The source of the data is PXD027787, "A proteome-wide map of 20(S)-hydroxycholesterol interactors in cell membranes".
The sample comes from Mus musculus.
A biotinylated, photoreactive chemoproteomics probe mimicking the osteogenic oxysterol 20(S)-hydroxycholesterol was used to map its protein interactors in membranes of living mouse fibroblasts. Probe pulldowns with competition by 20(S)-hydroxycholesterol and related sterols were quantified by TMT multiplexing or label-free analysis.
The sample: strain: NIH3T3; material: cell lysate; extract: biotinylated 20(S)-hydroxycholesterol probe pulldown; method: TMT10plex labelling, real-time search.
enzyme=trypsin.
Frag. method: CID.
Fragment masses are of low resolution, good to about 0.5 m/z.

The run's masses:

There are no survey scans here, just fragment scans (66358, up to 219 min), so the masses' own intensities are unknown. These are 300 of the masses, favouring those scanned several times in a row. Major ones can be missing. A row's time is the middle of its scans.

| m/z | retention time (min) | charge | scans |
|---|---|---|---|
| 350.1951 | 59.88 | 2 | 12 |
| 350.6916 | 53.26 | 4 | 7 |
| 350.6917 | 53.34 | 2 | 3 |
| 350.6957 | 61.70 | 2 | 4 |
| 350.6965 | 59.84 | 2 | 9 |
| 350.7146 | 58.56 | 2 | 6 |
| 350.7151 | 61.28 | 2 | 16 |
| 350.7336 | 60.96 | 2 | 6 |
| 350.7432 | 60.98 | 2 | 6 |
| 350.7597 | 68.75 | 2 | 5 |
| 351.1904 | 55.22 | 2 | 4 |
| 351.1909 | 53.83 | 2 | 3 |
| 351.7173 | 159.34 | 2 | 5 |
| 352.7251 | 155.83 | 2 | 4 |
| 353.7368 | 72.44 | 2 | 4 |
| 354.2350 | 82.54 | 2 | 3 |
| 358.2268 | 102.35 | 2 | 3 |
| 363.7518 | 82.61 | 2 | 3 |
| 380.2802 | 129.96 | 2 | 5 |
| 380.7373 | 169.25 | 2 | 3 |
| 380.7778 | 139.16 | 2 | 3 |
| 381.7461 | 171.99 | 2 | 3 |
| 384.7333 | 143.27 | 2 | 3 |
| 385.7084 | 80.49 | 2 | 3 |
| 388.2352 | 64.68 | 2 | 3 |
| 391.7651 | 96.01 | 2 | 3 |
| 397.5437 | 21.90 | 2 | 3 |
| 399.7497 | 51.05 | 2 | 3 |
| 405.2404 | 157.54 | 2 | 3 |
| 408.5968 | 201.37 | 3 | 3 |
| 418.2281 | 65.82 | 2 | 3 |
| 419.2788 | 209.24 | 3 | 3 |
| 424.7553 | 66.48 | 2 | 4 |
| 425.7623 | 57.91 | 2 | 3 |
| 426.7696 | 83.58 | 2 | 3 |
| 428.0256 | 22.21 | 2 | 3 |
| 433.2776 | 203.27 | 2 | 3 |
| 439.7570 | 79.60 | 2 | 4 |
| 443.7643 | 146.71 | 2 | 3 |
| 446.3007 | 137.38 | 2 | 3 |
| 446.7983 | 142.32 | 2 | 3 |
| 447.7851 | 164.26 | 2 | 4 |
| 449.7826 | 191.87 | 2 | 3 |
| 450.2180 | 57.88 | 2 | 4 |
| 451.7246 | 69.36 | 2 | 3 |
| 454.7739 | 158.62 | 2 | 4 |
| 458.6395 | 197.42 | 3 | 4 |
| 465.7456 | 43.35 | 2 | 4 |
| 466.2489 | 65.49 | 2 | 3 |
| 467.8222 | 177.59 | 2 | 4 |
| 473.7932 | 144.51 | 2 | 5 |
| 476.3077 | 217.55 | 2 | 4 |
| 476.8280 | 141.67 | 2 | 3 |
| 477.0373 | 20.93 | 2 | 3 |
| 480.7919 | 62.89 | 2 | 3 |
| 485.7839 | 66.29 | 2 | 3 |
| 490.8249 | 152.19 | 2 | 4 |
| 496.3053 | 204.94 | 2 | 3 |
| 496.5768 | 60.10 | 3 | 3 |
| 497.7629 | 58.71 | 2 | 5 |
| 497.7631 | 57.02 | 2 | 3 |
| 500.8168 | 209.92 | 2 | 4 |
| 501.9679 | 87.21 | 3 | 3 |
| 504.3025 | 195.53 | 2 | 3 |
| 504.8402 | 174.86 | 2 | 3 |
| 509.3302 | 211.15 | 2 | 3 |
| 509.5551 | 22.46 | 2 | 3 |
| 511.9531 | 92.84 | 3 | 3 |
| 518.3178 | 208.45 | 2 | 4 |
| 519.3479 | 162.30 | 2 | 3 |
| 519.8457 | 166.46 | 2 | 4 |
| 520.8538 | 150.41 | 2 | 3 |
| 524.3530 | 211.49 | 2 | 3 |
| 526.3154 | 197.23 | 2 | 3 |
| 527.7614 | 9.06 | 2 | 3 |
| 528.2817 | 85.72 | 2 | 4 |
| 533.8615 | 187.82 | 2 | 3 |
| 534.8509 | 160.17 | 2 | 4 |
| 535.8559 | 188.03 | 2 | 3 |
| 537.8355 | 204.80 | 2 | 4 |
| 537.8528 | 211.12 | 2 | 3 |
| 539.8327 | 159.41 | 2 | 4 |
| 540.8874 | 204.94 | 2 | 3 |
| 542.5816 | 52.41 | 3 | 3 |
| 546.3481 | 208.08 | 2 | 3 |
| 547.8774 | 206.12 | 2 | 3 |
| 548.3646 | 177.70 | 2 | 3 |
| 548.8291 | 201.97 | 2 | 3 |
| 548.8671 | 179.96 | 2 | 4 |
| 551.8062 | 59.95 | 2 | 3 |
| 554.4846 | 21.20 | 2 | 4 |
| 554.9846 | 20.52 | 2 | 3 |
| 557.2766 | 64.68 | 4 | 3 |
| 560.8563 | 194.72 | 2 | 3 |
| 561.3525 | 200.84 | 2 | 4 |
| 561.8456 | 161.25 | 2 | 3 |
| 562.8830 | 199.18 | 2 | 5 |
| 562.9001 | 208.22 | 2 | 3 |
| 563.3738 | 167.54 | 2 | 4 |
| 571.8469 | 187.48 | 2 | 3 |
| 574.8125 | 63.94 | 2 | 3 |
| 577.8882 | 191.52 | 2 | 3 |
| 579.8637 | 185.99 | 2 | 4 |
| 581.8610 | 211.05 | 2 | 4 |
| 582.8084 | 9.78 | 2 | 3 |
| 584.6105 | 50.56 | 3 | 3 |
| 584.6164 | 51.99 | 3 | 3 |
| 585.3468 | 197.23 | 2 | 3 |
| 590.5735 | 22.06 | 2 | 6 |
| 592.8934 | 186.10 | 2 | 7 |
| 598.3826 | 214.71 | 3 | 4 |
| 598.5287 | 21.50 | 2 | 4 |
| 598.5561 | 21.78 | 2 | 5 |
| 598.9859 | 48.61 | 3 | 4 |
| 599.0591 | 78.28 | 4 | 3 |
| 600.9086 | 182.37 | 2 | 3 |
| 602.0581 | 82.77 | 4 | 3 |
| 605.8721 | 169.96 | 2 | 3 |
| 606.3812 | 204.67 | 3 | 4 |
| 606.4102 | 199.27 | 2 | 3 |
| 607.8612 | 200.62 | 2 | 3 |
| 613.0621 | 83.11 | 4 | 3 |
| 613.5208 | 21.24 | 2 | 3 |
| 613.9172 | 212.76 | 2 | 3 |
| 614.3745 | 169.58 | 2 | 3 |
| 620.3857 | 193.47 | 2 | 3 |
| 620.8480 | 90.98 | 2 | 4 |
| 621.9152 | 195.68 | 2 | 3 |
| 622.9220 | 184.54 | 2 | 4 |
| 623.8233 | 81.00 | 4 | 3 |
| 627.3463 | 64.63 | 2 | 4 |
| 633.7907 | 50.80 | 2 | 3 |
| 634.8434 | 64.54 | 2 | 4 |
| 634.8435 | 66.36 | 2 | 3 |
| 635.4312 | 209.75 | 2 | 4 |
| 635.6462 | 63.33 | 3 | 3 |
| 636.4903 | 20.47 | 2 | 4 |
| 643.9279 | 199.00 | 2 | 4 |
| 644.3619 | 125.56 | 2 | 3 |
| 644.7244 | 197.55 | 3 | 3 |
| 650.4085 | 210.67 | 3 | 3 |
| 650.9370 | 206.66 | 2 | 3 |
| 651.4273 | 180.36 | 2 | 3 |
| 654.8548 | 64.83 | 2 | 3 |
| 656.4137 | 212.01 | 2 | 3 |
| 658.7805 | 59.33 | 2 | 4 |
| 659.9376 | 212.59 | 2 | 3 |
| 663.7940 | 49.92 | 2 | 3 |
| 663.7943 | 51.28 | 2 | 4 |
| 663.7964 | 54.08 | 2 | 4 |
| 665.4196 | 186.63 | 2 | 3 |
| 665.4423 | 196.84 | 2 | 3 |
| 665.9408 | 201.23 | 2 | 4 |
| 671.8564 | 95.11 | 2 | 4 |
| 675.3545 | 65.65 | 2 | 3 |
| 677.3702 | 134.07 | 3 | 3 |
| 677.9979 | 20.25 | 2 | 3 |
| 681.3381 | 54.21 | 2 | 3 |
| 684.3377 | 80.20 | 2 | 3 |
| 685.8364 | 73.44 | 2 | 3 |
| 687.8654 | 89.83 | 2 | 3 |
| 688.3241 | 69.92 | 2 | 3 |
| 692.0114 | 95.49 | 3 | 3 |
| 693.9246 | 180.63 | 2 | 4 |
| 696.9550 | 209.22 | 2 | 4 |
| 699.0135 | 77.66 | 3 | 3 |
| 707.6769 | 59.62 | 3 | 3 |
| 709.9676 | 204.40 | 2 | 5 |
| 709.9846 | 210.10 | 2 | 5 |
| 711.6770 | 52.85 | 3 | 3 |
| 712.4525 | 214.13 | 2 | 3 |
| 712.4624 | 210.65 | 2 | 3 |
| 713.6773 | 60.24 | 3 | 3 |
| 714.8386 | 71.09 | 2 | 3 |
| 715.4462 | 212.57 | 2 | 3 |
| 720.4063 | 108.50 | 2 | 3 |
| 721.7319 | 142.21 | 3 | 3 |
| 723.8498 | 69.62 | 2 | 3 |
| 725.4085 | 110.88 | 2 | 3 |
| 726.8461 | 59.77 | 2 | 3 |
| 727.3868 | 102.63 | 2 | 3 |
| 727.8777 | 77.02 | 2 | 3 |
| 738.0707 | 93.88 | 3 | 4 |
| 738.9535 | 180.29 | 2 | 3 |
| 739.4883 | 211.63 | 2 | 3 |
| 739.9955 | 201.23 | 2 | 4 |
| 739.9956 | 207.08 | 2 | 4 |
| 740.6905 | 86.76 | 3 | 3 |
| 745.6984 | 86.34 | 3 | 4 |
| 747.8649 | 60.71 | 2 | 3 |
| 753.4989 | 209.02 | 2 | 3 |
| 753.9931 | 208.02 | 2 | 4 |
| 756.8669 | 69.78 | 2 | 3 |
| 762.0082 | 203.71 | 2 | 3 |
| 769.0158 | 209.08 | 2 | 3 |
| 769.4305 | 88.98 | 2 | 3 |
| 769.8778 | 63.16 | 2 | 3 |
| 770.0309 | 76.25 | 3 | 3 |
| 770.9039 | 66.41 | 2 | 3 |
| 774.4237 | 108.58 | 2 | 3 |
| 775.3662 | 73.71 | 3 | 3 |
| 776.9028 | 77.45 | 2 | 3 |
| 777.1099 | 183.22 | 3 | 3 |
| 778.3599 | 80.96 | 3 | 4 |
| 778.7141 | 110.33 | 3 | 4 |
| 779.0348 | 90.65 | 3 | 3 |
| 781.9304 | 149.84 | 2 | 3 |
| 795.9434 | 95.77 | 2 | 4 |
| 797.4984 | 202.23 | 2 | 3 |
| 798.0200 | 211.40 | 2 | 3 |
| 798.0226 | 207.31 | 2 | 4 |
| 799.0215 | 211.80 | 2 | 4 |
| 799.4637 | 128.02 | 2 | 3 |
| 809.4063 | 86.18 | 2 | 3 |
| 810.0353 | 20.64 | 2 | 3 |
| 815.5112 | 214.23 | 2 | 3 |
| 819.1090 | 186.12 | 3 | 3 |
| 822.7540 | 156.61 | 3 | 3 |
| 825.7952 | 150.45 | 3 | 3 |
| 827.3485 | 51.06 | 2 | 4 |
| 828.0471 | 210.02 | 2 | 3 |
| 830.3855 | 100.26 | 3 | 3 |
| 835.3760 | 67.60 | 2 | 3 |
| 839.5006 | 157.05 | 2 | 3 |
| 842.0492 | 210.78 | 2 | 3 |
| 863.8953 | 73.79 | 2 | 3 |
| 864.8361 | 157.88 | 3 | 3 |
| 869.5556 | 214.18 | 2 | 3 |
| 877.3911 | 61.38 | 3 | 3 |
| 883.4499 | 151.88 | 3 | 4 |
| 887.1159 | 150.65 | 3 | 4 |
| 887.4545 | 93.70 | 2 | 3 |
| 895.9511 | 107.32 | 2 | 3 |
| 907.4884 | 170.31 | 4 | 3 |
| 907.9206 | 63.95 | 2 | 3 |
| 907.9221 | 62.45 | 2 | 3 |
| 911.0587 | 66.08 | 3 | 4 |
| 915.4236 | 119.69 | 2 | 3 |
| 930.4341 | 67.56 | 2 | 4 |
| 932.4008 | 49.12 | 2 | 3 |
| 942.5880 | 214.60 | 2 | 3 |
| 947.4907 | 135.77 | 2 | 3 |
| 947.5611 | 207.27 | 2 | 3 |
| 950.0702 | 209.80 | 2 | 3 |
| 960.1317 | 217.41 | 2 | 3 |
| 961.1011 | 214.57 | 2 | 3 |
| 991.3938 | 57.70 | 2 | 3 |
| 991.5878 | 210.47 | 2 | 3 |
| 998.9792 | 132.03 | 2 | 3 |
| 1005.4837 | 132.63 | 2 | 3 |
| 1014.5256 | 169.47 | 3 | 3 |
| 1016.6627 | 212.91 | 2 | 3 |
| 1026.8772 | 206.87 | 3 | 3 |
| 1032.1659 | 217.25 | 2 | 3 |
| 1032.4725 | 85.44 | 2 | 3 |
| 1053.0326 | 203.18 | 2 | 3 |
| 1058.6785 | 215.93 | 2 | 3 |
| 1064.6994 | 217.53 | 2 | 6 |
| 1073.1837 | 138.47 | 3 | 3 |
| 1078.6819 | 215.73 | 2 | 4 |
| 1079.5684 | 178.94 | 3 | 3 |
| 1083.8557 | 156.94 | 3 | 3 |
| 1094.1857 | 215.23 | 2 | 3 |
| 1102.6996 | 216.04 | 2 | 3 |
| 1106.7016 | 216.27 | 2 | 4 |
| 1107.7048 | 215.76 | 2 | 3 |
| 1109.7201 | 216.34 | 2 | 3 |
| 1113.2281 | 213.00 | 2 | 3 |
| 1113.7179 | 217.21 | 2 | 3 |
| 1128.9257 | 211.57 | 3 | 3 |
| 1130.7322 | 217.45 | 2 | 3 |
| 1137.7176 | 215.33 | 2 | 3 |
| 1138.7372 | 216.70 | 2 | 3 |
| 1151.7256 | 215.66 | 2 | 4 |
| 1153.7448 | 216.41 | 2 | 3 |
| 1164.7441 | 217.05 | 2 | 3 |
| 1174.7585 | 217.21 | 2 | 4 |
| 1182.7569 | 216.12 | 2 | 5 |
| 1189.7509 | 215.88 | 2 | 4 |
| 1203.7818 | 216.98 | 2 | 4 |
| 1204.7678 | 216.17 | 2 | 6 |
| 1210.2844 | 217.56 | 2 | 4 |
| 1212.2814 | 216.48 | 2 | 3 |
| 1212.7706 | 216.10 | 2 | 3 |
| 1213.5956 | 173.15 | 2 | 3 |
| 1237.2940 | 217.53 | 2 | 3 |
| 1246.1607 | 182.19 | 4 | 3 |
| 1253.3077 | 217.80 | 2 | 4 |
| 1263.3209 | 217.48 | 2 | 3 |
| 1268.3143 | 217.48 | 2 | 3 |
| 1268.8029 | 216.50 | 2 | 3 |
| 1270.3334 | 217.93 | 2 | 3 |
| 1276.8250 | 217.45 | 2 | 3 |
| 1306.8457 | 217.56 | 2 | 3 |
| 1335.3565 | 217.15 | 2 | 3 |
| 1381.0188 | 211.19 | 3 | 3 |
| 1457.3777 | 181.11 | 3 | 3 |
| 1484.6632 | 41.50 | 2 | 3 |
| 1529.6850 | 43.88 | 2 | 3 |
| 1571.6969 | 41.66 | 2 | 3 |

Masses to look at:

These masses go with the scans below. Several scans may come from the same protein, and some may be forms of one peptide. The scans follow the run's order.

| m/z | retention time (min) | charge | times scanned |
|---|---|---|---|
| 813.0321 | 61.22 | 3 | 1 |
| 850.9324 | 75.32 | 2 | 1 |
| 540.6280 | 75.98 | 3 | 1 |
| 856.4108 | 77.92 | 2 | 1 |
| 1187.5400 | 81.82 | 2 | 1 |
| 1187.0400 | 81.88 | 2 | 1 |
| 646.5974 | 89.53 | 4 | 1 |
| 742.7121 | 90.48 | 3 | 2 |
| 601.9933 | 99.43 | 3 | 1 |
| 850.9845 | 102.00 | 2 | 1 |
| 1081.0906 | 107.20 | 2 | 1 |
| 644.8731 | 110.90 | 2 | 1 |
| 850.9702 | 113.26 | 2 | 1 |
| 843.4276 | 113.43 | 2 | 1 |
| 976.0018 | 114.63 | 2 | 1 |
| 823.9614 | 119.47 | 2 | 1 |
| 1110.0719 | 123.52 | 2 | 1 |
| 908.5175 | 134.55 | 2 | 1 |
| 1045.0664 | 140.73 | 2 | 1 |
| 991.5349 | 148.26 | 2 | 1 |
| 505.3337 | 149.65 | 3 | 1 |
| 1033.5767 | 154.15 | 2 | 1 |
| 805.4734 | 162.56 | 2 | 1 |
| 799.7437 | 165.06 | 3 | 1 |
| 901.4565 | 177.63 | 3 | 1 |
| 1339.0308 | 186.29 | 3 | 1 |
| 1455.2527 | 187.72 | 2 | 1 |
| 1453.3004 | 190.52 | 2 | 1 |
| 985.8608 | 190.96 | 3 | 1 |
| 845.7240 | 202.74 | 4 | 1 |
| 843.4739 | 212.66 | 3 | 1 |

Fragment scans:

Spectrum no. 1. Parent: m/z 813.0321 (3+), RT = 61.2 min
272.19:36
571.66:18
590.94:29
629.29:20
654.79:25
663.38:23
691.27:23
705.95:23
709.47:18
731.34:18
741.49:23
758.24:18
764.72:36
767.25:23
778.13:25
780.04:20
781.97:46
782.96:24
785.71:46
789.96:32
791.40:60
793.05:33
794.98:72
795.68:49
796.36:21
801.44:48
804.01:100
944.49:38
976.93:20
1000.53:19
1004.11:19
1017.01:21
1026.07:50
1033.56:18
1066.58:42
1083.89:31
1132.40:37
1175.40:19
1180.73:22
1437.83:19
What it could be:
#1 [TMT6plex]-GTDSSNFQNQENQENQDPR [fairly confident]
Peak assignments: y2 272.19 | b9^2 590.94 | y5 629.29 | b10^2 654.79 | y12-H2O^2 or y6-NH3 741.49 | y6 758.24 | b12-H2O^2 767.25 | b6 791.40 | y8 1000.53 | b8 1066.58 | b17^2 1083.89 | b18^2 1132.40 | b9 1180.73 | b11 1437.83

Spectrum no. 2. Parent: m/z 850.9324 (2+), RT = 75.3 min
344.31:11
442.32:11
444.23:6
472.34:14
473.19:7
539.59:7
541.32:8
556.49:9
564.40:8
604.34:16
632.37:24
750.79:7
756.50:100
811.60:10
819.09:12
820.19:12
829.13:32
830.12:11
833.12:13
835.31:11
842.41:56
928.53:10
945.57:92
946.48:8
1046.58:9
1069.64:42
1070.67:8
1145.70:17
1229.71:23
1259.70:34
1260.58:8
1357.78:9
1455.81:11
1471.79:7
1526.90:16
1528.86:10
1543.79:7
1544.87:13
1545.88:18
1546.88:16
What it could be:
#1 [TMT6plex]-NQC[Carbamidomethyl]PTDTVNPVAR [confident]
Peak assignments: b1 344.31 | y4 442.32 | a2 444.23 | b2 472.34 | y5 556.49 | a3 604.34 | b3 632.37 | y7 756.50 | p-H2O^2 842.41 | b6-NH3 928.53 | b6 945.57 | b6 13C 946.48 | b7 1046.58 | y10 1069.64 | y10 13C 1070.67 | b8 1145.70 | y11 1229.71 | b9 1259.70 | b9 13C 1260.58 | y12 1357.78 | b11 1455.81 | b12 1526.90

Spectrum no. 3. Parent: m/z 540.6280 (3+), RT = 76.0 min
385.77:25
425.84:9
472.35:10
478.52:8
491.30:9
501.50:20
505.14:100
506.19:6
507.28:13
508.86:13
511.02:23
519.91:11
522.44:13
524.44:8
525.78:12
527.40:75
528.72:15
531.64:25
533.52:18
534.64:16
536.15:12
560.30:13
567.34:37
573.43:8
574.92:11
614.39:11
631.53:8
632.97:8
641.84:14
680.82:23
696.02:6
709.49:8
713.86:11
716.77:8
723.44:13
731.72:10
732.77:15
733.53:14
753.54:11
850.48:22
What it could be:
#1 [TMT6plex]-LEAARPADAGTYR [confident]
Peak assignments: b5^2 385.77 | b2 472.35 | b8^2 527.40 | y5 567.34 | y11^2 574.92 | b4 614.39 | b11-H2O^2 632.97 | b11^2 641.84 | b12^2 723.44 | y7 or b5-NH3 753.54 | y8 850.48

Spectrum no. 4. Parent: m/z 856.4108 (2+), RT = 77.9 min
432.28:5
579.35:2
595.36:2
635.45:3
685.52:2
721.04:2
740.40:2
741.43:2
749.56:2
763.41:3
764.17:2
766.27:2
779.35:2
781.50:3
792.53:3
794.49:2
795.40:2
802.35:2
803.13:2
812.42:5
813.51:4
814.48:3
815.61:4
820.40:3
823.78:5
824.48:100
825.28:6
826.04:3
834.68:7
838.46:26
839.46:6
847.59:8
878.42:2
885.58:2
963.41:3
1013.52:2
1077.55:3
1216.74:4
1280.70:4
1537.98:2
What it could be:
#1 [TMT6plex]-SDM[Oxidation]AVEAGAPYAER [fairly confident]
Peak assignments: b2 432.28 | b3 579.35 | y5 635.45 | b5 749.56 | y7 763.41 | p-H2O^2 847.59 | b6 878.42 | y9 963.41 | b9 1077.55 | y12 1280.70

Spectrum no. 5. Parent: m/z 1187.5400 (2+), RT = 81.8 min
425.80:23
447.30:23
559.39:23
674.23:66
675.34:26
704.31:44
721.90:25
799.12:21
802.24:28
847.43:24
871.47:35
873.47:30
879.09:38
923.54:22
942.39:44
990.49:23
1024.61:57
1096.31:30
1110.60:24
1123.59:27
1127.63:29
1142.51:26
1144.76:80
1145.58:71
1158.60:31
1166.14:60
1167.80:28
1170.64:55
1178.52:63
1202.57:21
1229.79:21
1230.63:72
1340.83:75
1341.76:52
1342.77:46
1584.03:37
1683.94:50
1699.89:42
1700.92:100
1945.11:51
What it could be:
#1 [TMT6plex]-AEEDQAC[Carbamidomethyl]PVPQEEEEEVR via the M+1 peak [fairly confident]
Peak assignments: b3 559.39 | b4 674.23 | b4 13C 675.34 | b5 802.24 | b6 873.47 | y9-NH3 1127.63 | y9 1144.76 | y9 13C 1145.58 | p-H2O^2 1178.52 | b9 1229.79 | y11 1340.83 | y11 13C 1341.76 | b12 1584.03 | y14 1699.89

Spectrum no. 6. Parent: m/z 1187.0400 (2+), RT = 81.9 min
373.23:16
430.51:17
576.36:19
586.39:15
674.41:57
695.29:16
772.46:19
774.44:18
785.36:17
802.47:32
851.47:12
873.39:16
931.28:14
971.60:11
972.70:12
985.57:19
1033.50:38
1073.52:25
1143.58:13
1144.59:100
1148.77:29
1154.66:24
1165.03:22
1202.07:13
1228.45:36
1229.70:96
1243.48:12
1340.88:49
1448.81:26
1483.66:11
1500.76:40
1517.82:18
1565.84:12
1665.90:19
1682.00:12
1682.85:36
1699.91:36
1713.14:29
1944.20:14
What it could be:
#1 [TMT6plex]-AEEDQAC[Carbamidomethyl]PVPQEEEEEVR [fairly confident]
Peak assignments: b2 430.51 | b4 674.41 | y6-H2O 772.46 | a5 774.44 | b5-NH3 785.36 | b5 802.47 | b6 873.39 | y16^2 972.70 | b7 1033.50 | y9 1144.59 | b9 1229.70 | y11 1340.88 | y12-NH3 1483.66 | y12 1500.76 | b12-H2O 1565.84 | y14-NH3 1682.85 | y14 1699.91

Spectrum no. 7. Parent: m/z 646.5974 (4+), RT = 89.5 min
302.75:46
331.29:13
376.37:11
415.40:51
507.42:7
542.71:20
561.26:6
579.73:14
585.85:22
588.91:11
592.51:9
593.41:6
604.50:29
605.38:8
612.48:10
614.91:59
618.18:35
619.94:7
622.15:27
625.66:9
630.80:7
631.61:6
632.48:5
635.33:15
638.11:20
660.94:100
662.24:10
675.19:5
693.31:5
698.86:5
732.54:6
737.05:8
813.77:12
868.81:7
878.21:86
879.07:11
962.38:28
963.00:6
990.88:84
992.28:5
What it could be:
#1 [TMT6plex]-K[TMT6plex]RPDEVPDDDEPAGPMK[TMT6plex] [confident]
Peak assignments: y3^2 302.75 | y4^2 331.29 | y1 376.37 | y6^2 415.40 | y2 507.42 | b10^3 or b5^2 542.71 | b11^3 or y9-H2O^2 585.85 | b6^2 592.51 | y3 604.50 | y3 13C 605.38 | b12^3 618.18 | b14^3 660.94 | b15^3 693.31 | b8^2 698.86 | y5 732.54 | b16^3 737.05 | b10^2 813.77 | b11^2 878.21 | b13^2 962.38 | b14^2 990.88

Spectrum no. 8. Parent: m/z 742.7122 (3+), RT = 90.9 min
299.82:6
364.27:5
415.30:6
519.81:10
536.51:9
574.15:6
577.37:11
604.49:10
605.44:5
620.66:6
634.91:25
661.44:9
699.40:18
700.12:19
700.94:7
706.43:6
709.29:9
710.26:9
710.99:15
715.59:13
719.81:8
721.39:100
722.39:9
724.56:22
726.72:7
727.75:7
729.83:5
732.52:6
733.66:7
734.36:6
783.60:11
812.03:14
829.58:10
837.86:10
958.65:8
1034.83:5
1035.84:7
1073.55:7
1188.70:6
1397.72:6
Against scan 7, this peptide measures about 357.25 Da lighter. The peaks in common include that scan's y3, y5 and y6^2. Shifted by that mass, divided by the ion's charge: that scan's b8^2 to 519.81 (b7^2 here), b10^2 to 634.91 (b9^2 here), b11^2 to 699.40 (b10^2 here), b13^2 to 783.60 (b12^2 here), b14^2 to 812.03 (b13^2 here).
What it could be:
#1 [TMT6plex]-RPDEVPDDDEPAGPMK[TMT6plex] [confident]
Peak assignments: b3^2 299.82 | b4^2 364.27 | y6^2 415.30 | b7^2 519.81 | b8^2 577.37 | y3 604.49 | y3 13C 605.44 | b9^2 634.91 | y4 661.44 | b10^2 699.40 | y5-NH3 715.59 | y5 732.52 | b12^2 783.60 | b13^2 812.03 | y6 829.58 | y7 958.65 | y8 1073.55 | y9 1188.70 | b10 1397.72

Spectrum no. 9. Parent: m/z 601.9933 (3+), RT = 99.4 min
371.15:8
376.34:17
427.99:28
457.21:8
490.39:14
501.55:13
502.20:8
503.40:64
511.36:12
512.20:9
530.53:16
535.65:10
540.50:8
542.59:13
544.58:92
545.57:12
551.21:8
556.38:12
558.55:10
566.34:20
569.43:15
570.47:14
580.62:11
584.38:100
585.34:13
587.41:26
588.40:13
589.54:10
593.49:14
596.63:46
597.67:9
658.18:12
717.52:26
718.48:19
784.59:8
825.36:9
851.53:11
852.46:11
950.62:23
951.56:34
What it could be:
#1 [TMT6plex]-SEEEFVHINNK[TMT6plex] [tentative]
Peak assignments: y1 376.34 | y5^2 427.99 | y2 490.39 | b7^2 544.58 | y7^2 551.21 | y3-NH3 587.41 | y3-NH3 13C 588.40 | b9^2 658.18 | y4 717.52 | b5 851.53 | b6 950.62

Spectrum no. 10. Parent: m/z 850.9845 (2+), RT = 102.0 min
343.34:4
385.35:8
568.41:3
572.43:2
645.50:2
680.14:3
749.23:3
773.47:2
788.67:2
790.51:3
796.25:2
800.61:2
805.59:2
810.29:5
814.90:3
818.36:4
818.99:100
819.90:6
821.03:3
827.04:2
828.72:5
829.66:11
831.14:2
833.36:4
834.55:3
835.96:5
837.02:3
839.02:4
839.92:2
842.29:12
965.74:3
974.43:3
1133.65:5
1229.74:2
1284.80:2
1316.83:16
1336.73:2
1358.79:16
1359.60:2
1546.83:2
What it could be:
#1 [TMT6plex]-LPQPAHVQTDPLR [fairly confident]
Peak assignments: b1 343.34 | y3 385.35 | b3 568.41 | y12^2 680.14 | p-H2O^2 842.29 | y8 965.74 | y10 1133.65 | b10 1316.83 | y12 1358.79 | y12 13C 1359.60

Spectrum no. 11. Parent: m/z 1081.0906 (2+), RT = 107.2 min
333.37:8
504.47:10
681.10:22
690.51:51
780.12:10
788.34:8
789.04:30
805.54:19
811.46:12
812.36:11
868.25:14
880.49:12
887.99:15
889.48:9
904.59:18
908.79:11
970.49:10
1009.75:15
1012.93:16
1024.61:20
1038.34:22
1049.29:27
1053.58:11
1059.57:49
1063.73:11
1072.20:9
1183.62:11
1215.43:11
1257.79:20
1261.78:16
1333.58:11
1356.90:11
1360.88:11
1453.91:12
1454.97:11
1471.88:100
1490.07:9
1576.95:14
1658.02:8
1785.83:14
What it could be:
#1 [Acetyl]-ATLQESEVK[TMT6plex]VDGEQK[TMT6plex] [confident]
Peak assignments: y2 504.47 | y8^2 681.10 | y4 690.51 | y10-H2O^2 780.12 | y10^2 789.04 | y5 805.54 | y6 904.59 | y12-H2O^2 908.79 | y14^2 1024.61 | p-H2O^2 1072.20 | b9 1257.79 | y7 1261.78 | b10 1356.90 | y8 1360.88 | b11-H2O 1453.91 | b11-H2O 13C 1454.97 | b11 1471.88 | y9 1490.07 | y10 1576.95 | b13 1658.02

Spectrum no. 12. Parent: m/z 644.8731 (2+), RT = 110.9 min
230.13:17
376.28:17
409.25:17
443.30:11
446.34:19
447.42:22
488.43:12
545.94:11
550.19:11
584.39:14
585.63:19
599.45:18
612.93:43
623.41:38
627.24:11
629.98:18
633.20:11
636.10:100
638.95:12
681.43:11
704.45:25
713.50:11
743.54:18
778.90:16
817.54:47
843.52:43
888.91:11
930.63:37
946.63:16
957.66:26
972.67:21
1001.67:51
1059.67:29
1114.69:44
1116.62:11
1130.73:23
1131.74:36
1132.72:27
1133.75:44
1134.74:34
What it could be:
#1 [TMT6plex]-SEGSNLLAIR [confident]
Peak assignments: b2 446.34 | y5 585.63 | p-H2O^2 636.10 | b5 704.45 | b6 817.54 | y8 843.52 | b7 930.63 | y9 972.67 | b8 1001.67 | b9 1114.69

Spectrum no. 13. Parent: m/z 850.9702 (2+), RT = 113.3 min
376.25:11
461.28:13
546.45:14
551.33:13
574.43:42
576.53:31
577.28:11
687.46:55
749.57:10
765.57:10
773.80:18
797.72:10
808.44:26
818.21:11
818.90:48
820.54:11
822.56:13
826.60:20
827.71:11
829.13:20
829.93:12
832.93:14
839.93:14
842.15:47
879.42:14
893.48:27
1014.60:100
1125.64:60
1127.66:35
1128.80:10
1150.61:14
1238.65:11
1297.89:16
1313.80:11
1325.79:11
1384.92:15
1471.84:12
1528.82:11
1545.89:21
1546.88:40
What it could be:
#1 [TMT6plex]-SSGLLPVGQQVC[Carbamidomethyl]AR [fairly confident]
Peak assignments: a2 376.25 | b3 461.28 | a4 546.45 | b4 574.43 | b5 687.46 | p-H2O^2 842.15 | y9 1014.60 | y10 1127.66 | y10 13C 1128.80 | y12 1297.89 | y13 1384.92

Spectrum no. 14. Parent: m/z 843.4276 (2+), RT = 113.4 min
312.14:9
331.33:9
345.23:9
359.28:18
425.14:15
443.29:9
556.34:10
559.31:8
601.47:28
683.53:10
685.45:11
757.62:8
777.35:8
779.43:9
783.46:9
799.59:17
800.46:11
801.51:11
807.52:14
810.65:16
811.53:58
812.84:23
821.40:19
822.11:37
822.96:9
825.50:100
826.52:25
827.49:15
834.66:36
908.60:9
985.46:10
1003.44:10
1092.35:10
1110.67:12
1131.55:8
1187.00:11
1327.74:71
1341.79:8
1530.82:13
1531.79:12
What it could be:
#1 [TMT6plex]-EPVQYTYWNTR [fairly confident]
Peak assignments: a1 331.33 | b1 359.28 | y4-NH3 559.31 | b4 683.53 | p-H2O^2 834.66 | y7-H2O 985.46 | y7 1003.44 | b7 1110.67 | y8 1131.55 | y10 1327.74

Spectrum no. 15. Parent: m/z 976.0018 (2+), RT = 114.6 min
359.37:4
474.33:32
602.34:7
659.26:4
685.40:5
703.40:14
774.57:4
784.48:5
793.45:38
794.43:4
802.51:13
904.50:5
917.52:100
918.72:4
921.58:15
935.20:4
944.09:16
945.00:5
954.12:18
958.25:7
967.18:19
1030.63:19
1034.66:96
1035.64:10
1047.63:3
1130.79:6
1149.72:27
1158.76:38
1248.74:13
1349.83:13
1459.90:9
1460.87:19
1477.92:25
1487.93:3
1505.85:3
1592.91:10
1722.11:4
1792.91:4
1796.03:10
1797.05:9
What it could be:
#1 [TMT6plex]-EDQTVDIQPSYLTGR [confident]
Peak assignments: b1 359.37 | b2 474.33 | b3 602.34 | b4-H2O 685.40 | b4 703.40 | a5 774.57 | b5-H2O 784.48 | y7 793.45 | y7 13C 794.43 | b5 802.51 | y8-NH3 904.50 | b6 917.52 | b6 13C 918.72 | y8 921.58 | p-H2O^2 967.18 | b7 1030.63 | y9 1034.66 | y9 13C 1035.64 | a8 1130.79 | y10 1149.72 | b8 1158.76 | y11 1248.74 | y12 1349.83 | y13-H2O 1459.90 | y13-NH3 1460.87 | y13 1477.92 | b11-H2O 1487.93 | b11 1505.85 | y14 1592.91

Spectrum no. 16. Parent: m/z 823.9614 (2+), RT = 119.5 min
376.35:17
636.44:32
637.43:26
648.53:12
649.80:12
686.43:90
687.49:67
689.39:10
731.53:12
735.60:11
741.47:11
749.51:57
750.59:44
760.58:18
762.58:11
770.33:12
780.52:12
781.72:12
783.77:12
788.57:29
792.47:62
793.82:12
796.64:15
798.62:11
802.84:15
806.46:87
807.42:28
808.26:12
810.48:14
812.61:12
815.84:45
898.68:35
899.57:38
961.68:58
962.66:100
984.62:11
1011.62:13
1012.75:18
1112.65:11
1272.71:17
What it could be:
#1 [TMT6plex]-NNLDPDLPYK[TMT6plex] [confident]
Peak assignments: y1 376.35 | y3 636.44 | b4 686.43 | y4-H2O 731.53 | y4 749.51 | p-NH3^2 815.84 | y6 961.68 | b7 1011.62

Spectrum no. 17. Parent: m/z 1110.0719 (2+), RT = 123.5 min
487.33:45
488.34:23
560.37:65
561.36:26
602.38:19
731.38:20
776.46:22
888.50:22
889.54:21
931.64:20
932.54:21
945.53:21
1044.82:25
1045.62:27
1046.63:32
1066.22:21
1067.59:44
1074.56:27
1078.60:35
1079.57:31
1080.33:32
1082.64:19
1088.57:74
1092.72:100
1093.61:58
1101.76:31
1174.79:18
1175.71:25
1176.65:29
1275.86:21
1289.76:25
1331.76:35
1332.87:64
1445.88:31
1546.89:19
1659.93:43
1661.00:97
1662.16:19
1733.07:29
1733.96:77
What it could be:
#1 [TMT6plex]-NTDNTLGTEITVEDQLAR [confident]
Peak assignments: y4 487.33 | b3 560.37 | b3 13C 561.36 | y5 602.38 | y6 731.38 | b6 888.50 | y8 931.64 | b7 945.53 | y9 1044.82 | b8 1046.63 | b9 1175.71 | y12 1331.76 | y15 1659.93 | b14 1733.07

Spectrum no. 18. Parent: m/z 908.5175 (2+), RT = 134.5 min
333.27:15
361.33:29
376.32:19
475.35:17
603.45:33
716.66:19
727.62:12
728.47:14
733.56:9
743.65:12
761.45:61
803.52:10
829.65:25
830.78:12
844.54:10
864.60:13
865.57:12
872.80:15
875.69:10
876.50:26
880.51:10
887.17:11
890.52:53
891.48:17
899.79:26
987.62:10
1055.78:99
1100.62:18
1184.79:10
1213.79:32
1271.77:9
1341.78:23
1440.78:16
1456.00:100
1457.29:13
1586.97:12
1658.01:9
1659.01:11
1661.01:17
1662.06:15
What it could be:
#1 [TMT6plex]-MPSSEPELIQVK[TMT6plex] [confident]
Peak assignments: a1 333.27 | b1 361.33 | y1 376.32 | y2 475.35 | y3 603.45 | y4 716.66 | y11^2 728.47 | b5 761.45 | y5 829.65 | y5 13C 830.78 | p-H2O^2 899.79 | b7 987.62 | y7 1055.78 | b8 1100.62 | y8 1184.79 | b9 1213.79 | y9 1271.77 | b10 1341.78 | b11 1440.78 | y11 1456.00

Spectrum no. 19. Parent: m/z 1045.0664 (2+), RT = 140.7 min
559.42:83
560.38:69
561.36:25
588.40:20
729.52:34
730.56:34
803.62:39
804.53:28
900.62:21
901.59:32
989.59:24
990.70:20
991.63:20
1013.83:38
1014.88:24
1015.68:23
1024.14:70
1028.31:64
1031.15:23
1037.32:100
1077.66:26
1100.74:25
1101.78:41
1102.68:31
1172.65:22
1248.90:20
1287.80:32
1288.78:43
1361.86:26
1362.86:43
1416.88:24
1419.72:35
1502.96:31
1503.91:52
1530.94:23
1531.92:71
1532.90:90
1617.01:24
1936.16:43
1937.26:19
What it could be:
#1 [TMT6plex]-GSTLSQWSLGNGIPVTSR [fairly confident]
Peak assignments: y5 559.42 | b4 588.40 | y7 729.52 | b6 803.62 | y9 900.62 | b7 989.59 | y10 1013.83 | y10 13C 1014.88 | y11 1100.74 | b9-NH3 1172.65 | b13 1530.94

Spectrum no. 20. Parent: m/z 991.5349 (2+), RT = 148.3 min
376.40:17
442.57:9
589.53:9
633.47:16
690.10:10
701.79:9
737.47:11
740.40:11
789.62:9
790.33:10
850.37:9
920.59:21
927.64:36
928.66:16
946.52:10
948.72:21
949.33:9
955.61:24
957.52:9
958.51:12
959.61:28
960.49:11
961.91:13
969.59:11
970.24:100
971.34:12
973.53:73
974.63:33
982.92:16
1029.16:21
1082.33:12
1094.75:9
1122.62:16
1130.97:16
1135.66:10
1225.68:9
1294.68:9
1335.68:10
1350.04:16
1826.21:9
What it could be:
#1 [TMT6plex]-TVFASEQELDWAK[TMT6plex] [tentative]
Peak assignments: y1 376.40 | y3 633.47 | y6-NH3 973.53 | y6-NH3 13C 974.63 | p-H2O^2 982.92

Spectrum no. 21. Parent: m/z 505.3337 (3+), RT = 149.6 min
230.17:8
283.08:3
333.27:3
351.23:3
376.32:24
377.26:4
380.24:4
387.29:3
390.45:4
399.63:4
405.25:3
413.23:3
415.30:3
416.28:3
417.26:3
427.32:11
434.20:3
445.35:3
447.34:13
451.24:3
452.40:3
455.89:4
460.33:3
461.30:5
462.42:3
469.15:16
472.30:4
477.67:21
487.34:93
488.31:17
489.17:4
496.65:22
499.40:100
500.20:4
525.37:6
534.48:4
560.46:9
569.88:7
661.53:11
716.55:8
What it could be:
#1 [TMT6plex]-IIFIHTLAK[TMT6plex] [confident]
Peak assignments: y1 376.32 | y1 13C 377.26 | b5^2 427.32 | y2 447.34 | b6^2 477.67 | p-H2O^3 499.40 | b7^2 534.48 | y3 560.46 | b8^2 569.88 | y4 661.53 | b4 716.55

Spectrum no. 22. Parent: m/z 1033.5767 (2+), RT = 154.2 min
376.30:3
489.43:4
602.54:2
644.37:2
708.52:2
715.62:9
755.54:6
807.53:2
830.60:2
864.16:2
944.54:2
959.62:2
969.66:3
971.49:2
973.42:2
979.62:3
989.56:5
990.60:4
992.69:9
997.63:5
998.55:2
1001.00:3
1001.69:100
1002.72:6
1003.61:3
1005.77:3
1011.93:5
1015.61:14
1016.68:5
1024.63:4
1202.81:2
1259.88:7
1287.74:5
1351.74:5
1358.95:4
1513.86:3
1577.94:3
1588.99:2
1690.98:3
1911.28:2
What it could be:
#1 [TMT6plex]-TM[Oxidation]TEVGGSVEDLILK[TMT6plex] [confident]
Peak assignments: y1 376.30 | y2 489.43 | y3 602.54 | b4 708.52 | y4 715.62 | b5 807.53 | y5 830.60 | y6 959.62 | p-H2O^2 1024.63 | y9 1202.81 | y10 1259.88 | b11 1351.74 | y11 1358.95 | b13 1577.94 | y13 1588.99 | b14 1690.98

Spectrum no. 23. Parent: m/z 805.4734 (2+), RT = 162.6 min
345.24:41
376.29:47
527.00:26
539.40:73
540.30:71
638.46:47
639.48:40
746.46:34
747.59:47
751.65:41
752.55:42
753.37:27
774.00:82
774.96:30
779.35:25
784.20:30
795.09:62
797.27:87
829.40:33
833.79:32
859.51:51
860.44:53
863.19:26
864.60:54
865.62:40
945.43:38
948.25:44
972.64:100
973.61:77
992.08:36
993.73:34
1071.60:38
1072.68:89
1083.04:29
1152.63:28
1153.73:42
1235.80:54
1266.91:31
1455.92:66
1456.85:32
What it could be:
#1 [TMT6plex]-DLC[Carbamidomethyl]QLLVYK[TMT6plex] [confident]
Peak assignments: b1 345.24 | y1 376.29 | y2 539.40 | y3 638.46 | b4 746.46 | y4 751.65 | b5 859.51 | y5 864.60 | b6 972.64 | b6 13C 973.61 | b7 1071.60 | y7 1152.63

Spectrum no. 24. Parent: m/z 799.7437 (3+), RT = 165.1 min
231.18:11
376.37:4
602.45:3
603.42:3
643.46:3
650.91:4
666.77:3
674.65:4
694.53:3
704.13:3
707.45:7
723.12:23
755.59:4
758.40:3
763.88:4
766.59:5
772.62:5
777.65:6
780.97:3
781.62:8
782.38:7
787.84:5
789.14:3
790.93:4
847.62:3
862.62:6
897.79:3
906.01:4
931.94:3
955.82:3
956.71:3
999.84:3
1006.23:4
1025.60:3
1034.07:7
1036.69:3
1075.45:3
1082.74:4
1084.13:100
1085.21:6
What it could be:
#1 [TMT6plex]-TVGLGDAISAEGLFYSEARPD [fairly confident]
Peak assignments: y2 231.18 | b6 772.62 | b8 956.71 | b18^2 1006.23 | y20^2 1034.07 | b19^2 1084.13

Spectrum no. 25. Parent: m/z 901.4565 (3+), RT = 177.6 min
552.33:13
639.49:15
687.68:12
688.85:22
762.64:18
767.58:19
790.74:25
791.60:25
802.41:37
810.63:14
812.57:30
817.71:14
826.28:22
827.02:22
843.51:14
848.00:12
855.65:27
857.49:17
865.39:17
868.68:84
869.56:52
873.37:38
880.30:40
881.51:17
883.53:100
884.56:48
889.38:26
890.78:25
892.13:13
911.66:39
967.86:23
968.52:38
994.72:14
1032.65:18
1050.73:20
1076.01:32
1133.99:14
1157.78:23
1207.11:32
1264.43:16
What it could be:
#1 [TMT6plex]-SC[Carbamidomethyl]TVLN[Deamidated]VEGDAFGAGLLQSYVDR via the M+1 peak [tentative]
#2 [TMT6plex]-SC[Carbamidomethyl]TVLNVEGDAFGAGLLQSYVDR via the M+2 peak [doubtful]
Peak assignments for the leading candidate: y4 552.33 | y5 639.49 | b11^2 688.85 | b12^2 or a5 762.64 | y6 767.58 | b14-H2O^2 817.71 | b16^2 911.66 | y9 1050.73 | b19^2 1076.01 | b22^2 1264.43

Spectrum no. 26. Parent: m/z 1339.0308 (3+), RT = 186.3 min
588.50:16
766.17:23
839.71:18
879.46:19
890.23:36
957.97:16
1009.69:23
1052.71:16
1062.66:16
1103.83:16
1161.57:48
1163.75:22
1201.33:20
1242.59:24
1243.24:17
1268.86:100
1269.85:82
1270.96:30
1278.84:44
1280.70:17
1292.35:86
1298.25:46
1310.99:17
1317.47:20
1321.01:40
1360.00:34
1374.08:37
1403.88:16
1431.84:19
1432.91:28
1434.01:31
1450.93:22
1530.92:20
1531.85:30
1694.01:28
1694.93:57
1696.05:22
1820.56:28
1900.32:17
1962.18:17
What it could be:
#1 [TMT6plex]-GFFNALHSELGQYPGITFC[Carbamidomethyl]N[Deamidated]VYPGPVQSDIVK[TMT6plex] via the M+1 peak [leaning]
#2 [TMT6plex]-GFFNALHSELGQYPGITFC[Carbamidomethyl]NVYPGPVQSDIVK[TMT6plex] via the M+2 peak [doubtful]
Peak assignments for the leading candidate: y3 588.50 | b12^2 or y12^2 766.17 | b6 879.46 | b8 or y18-H2O^2 1103.83 | y19^2 1161.57 | y20^2 or b20^2 1242.59 | y10 1268.86 | y10 13C 1269.85 | b21^2 1292.35 | b22^2 1374.08 | y11 1431.84 | b24^2 1450.93 | y12 or b12 1530.92 | b13 1694.01

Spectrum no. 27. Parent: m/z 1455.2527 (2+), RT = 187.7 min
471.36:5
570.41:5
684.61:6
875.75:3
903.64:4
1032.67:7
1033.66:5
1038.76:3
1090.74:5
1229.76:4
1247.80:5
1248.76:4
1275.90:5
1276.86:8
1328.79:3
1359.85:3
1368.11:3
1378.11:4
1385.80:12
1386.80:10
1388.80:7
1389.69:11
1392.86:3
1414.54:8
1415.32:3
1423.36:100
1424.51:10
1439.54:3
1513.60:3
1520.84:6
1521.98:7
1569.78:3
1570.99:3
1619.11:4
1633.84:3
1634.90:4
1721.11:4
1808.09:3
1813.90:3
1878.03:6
What it could be:
#1 [TMT6plex]-GALVLGYEGWLAGYQM[Oxidation]NFETSK[TMT6plex] via the M+1 peak [fairly confident]
Peak assignments: b3 471.36 | b4 570.41 | a7 875.75 | b7 903.64 | b8 1032.67 | b8 13C 1033.66 | y8 1229.76 | a10 1247.80 | b10 1275.90 | b11 1388.80 | y9 1392.86 | y11 1520.84 | y12 1633.84 | y12 13C 1634.90 | b15 1808.09

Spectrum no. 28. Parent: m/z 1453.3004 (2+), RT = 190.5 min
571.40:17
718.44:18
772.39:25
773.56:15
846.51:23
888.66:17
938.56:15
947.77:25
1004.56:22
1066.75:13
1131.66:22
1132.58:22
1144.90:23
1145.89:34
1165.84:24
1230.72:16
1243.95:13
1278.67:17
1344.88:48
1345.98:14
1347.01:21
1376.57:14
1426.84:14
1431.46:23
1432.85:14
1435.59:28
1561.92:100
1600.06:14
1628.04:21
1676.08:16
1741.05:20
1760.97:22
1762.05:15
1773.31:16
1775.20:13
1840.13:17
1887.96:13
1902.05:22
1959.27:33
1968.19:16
What it could be:
#1 [TMT6plex]-ELVFQTGPENPWLVQAYVSAAK[TMT6plex] [confident]
Peak assignments: b3 571.40 | b4 718.44 | b5 846.51 | y7 938.56 | b6 947.77 | b7 1004.56 | y8 1066.75 | y9 1165.84 | b9 1230.72 | y10 1278.67 | b10 1344.88 | b10 13C 1345.98 | y12 1561.92 | b12 1628.04 | y13 1676.08 | b13 1741.05 | b14 1840.13 | y15 1902.05 | y16 1959.27 | b15 1968.19

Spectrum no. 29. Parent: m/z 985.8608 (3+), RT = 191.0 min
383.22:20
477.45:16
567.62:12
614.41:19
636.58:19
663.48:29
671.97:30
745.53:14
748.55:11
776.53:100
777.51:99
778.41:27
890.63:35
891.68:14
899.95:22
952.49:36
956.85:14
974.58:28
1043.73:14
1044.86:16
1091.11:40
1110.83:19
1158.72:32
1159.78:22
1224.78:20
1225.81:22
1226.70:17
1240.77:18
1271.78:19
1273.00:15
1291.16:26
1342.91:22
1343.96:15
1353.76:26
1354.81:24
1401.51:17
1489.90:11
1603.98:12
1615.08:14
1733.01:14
What it could be:
#1 [TMT6plex]-DFGNIPGIDLAFIENGYIYHTK[TMT6plex] [confident]
Peak assignments: y2 477.45 | y3 614.41 | b10^2 636.58 | b4 663.48 | b11^2 671.97 | b12^2 745.53 | a5 748.55 | b5 776.53 | y4 777.51 | y4 13C 778.41 | y5 890.63 | y5 13C 891.68 | y13^2 899.95 | b16^2 952.49 | b8 1043.73 | y7 1110.83 | b9 1158.72 | b9 13C 1159.78 | y8 1224.78 | b10 1271.78 | b11 1342.91 | b11 13C 1343.96 | y9 1353.76 | y9 13C 1354.81 | b12 1489.90

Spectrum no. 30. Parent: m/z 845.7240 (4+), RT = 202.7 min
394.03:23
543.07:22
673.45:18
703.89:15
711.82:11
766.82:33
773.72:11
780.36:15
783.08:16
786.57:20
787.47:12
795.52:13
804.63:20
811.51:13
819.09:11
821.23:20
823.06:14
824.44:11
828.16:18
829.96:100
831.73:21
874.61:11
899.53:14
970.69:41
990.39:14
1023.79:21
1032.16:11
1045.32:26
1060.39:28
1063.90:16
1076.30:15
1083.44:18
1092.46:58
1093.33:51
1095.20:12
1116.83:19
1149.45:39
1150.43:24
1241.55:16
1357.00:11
What it could be:
#1 [TMT6plex]-SLQDIIAILGM[Oxidation]DELSEEDK[TMT6plex]LTVSRAR via the M+3 peak [tentative]
Peak assignments: b4 673.45 | y11^2 766.82 | b5 786.57 | b5 13C 787.47 | b13^2 823.06 | b6 899.53 | b7 970.69

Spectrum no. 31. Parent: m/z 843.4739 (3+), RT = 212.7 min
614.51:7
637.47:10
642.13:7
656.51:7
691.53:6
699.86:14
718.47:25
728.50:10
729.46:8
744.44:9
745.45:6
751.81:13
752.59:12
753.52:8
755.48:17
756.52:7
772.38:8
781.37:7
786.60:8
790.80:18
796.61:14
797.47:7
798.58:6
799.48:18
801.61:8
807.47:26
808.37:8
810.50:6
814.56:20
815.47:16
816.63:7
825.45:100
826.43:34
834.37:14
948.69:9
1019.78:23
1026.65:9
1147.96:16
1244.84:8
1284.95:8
What it could be:
#1 [TMT6plex]-AELASIPDAFHQAFLTVLLSR [fairly confident]
Peak assignments: b4 614.51 | b11^2 691.53 | b12^2 755.48 | a6 786.60 | b6-H2O 796.61 | b6-H2O 13C 797.47 | y7 801.61 | b6 814.56 | y8 948.69 | y9 1019.78 | b8 1026.65 | b10 1244.84 | y11 1284.95

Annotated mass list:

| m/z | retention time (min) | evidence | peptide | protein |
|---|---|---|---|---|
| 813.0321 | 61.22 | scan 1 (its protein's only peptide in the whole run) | [TMT6plex]-GTDSSNFQNQENQENQDPR | Nusap1 (rests on one peptide) |
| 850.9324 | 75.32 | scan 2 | [TMT6plex]-NQC[Carbamidomethyl]PTDTVNPVAR | Grb10 |
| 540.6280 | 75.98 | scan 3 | [TMT6plex]-LEAARPADAGTYR | Igsf8 |
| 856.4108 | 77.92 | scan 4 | [TMT6plex]-SDM[Oxidation]AVEAGAPYAER | Igsf8 |
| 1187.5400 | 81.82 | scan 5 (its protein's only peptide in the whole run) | [TMT6plex]-AEEDQAC[Carbamidomethyl]PVPQEEEEEVR via the M+1 peak | Adipor1 (rests on one peptide) |
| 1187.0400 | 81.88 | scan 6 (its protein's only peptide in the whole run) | [TMT6plex]-AEEDQAC[Carbamidomethyl]PVPQEEEEEVR | Adipor1 (rests on one peptide) |
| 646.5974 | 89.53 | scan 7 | [TMT6plex]-K[TMT6plex]RPDEVPDDDEPAGPMK[TMT6plex] | Nptn |
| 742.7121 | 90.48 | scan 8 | [TMT6plex]-RPDEVPDDDEPAGPMK[TMT6plex] | Nptn |
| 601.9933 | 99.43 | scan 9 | [TMT6plex]-SEEEFVHINNK[TMT6plex] (uncertain) | Kars1, if the peptide is right |
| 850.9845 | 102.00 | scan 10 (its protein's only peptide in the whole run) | [TMT6plex]-LPQPAHVQTDPLR | Tlcd1 (rests on one peptide) |
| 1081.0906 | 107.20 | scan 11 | [Acetyl]-ATLQESEVK[TMT6plex]VDGEQK[TMT6plex] | Kars1 |
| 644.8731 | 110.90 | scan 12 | [TMT6plex]-SEGSNLLAIR | Pla2r1 |
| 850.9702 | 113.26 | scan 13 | [TMT6plex]-SSGLLPVGQQVC[Carbamidomethyl]AR | Tmem214 |
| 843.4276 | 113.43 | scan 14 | [TMT6plex]-EPVQYTYWNTR | Pla2r1 |
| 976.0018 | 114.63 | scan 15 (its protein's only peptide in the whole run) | [TMT6plex]-EDQTVDIQPSYLTGR | FRRS1 (rests on one peptide) |
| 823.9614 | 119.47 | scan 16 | [TMT6plex]-NNLDPDLPYK[TMT6plex] | Dhrs7 |
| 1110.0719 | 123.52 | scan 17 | [TMT6plex]-NTDNTLGTEITVEDQLAR | Vdac1 |
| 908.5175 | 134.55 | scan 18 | [TMT6plex]-MPSSEPELIQVK[TMT6plex] | Slc1a5 |
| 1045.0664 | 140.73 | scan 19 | [TMT6plex]-GSTLSQWSLGNGIPVTSR | Ermp1 |
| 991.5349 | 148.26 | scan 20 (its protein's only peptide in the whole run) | [TMT6plex]-TVFASEQELDWAK[TMT6plex] (uncertain) | Sfxn2, if the peptide is right (rests on one peptide) |
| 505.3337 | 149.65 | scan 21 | [TMT6plex]-IIFIHTLAK[TMT6plex] | Ermp1 |
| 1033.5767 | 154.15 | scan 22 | [TMT6plex]-TM[Oxidation]TEVGGSVEDLILK[TMT6plex] | Ctsd |
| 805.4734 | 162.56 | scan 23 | [TMT6plex]-DLC[Carbamidomethyl]QLLVYK[TMT6plex] | Grb10 |
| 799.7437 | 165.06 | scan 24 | [TMT6plex]-TVGLGDAISAEGLFYSEARPD | Adpgk |
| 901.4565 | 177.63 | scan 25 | [TMT6plex]-SC[Carbamidomethyl]TVLN[Deamidated]VEGDAFGAGLLQSYVDR via the M+1 peak (uncertain) | Slc1a5 |
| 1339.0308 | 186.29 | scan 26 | [TMT6plex]-GFFNALHSELGQYPGITFC[Carbamidomethyl]N[Deamidated]VYPGPVQSDIVK[TMT6plex] via the M+1 peak (uncertain) | Dhrs7 |
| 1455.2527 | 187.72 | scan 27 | [TMT6plex]-GALVLGYEGWLAGYQM[Oxidation]NFETSK[TMT6plex] via the M+1 peak | Vdac1 |
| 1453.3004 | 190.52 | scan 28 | [TMT6plex]-ELVFQTGPENPWLVQAYVSAAK[TMT6plex] | Ermp1 |
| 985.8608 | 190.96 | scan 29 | [TMT6plex]-DFGNIPGIDLAFIENGYIYHTK[TMT6plex] | Ermp1 |
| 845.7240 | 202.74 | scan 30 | [TMT6plex]-SLQDIIAILGM[Oxidation]DELSEEDK[TMT6plex]LTVSRAR via the M+3 peak (uncertain) | Atp5f1b, if the peptide is right |
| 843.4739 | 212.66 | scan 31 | [TMT6plex]-AELASIPDAFHQAFLTVLLSR | Pla2r1 |

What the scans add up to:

- Scans 2 and 23: 2 peptides of Growth factor receptor-bound protein 10 (Grb10, Q60760). These scans cover residues 171-183 and 220-228 of its 621 residues.
- Scans 3 and 4: 2 peptides of Immunoglobulin superfamily member 8 (Igsf8, Q8R366). These scans cover residues 222-235 and 391-403 of its 611 residues.
- Scans 7 and 8: 2 peptides of Neuroplastin (Nptn, P97300). These scans cover residues 363-379 of its 397 residues.
- Scans 12, 14 and 31: 3 peptides of Secretory phospholipase A2 receptor (Pla2r1, Q62028). These scans cover residues 599-609, 1146-1166 and 1281-1290 of its 1487 residues.
- Scans 16 and 26: 2 peptides of Dehydrogenase/reductase SDR family member 7 (Dhrs7, Q9CXR1). These scans cover residues 212-243 and 322-331 of its 338 residues.
- Scans 17 and 27: 2 peptides of Non-selective voltage-gated ion channel VDAC1 (Vdac1, Q60932). These scans cover residues 89-106 and 153-174 of its 296 residues.
- Scans 18 and 25: 2 peptides of Neutral amino acid transporter B(0) (Slc1a5, P51912). These scans cover residues 478-500 and 503-514 of its 553 residues.
- Scans 19, 21, 28 and 29: 4 peptides of Endoplasmic reticulum metallopeptidase 1 (Ermp1, Q3UVK0). These scans cover residues 280-301, 329-350, 497-505 and 803-820 of its 898 residues.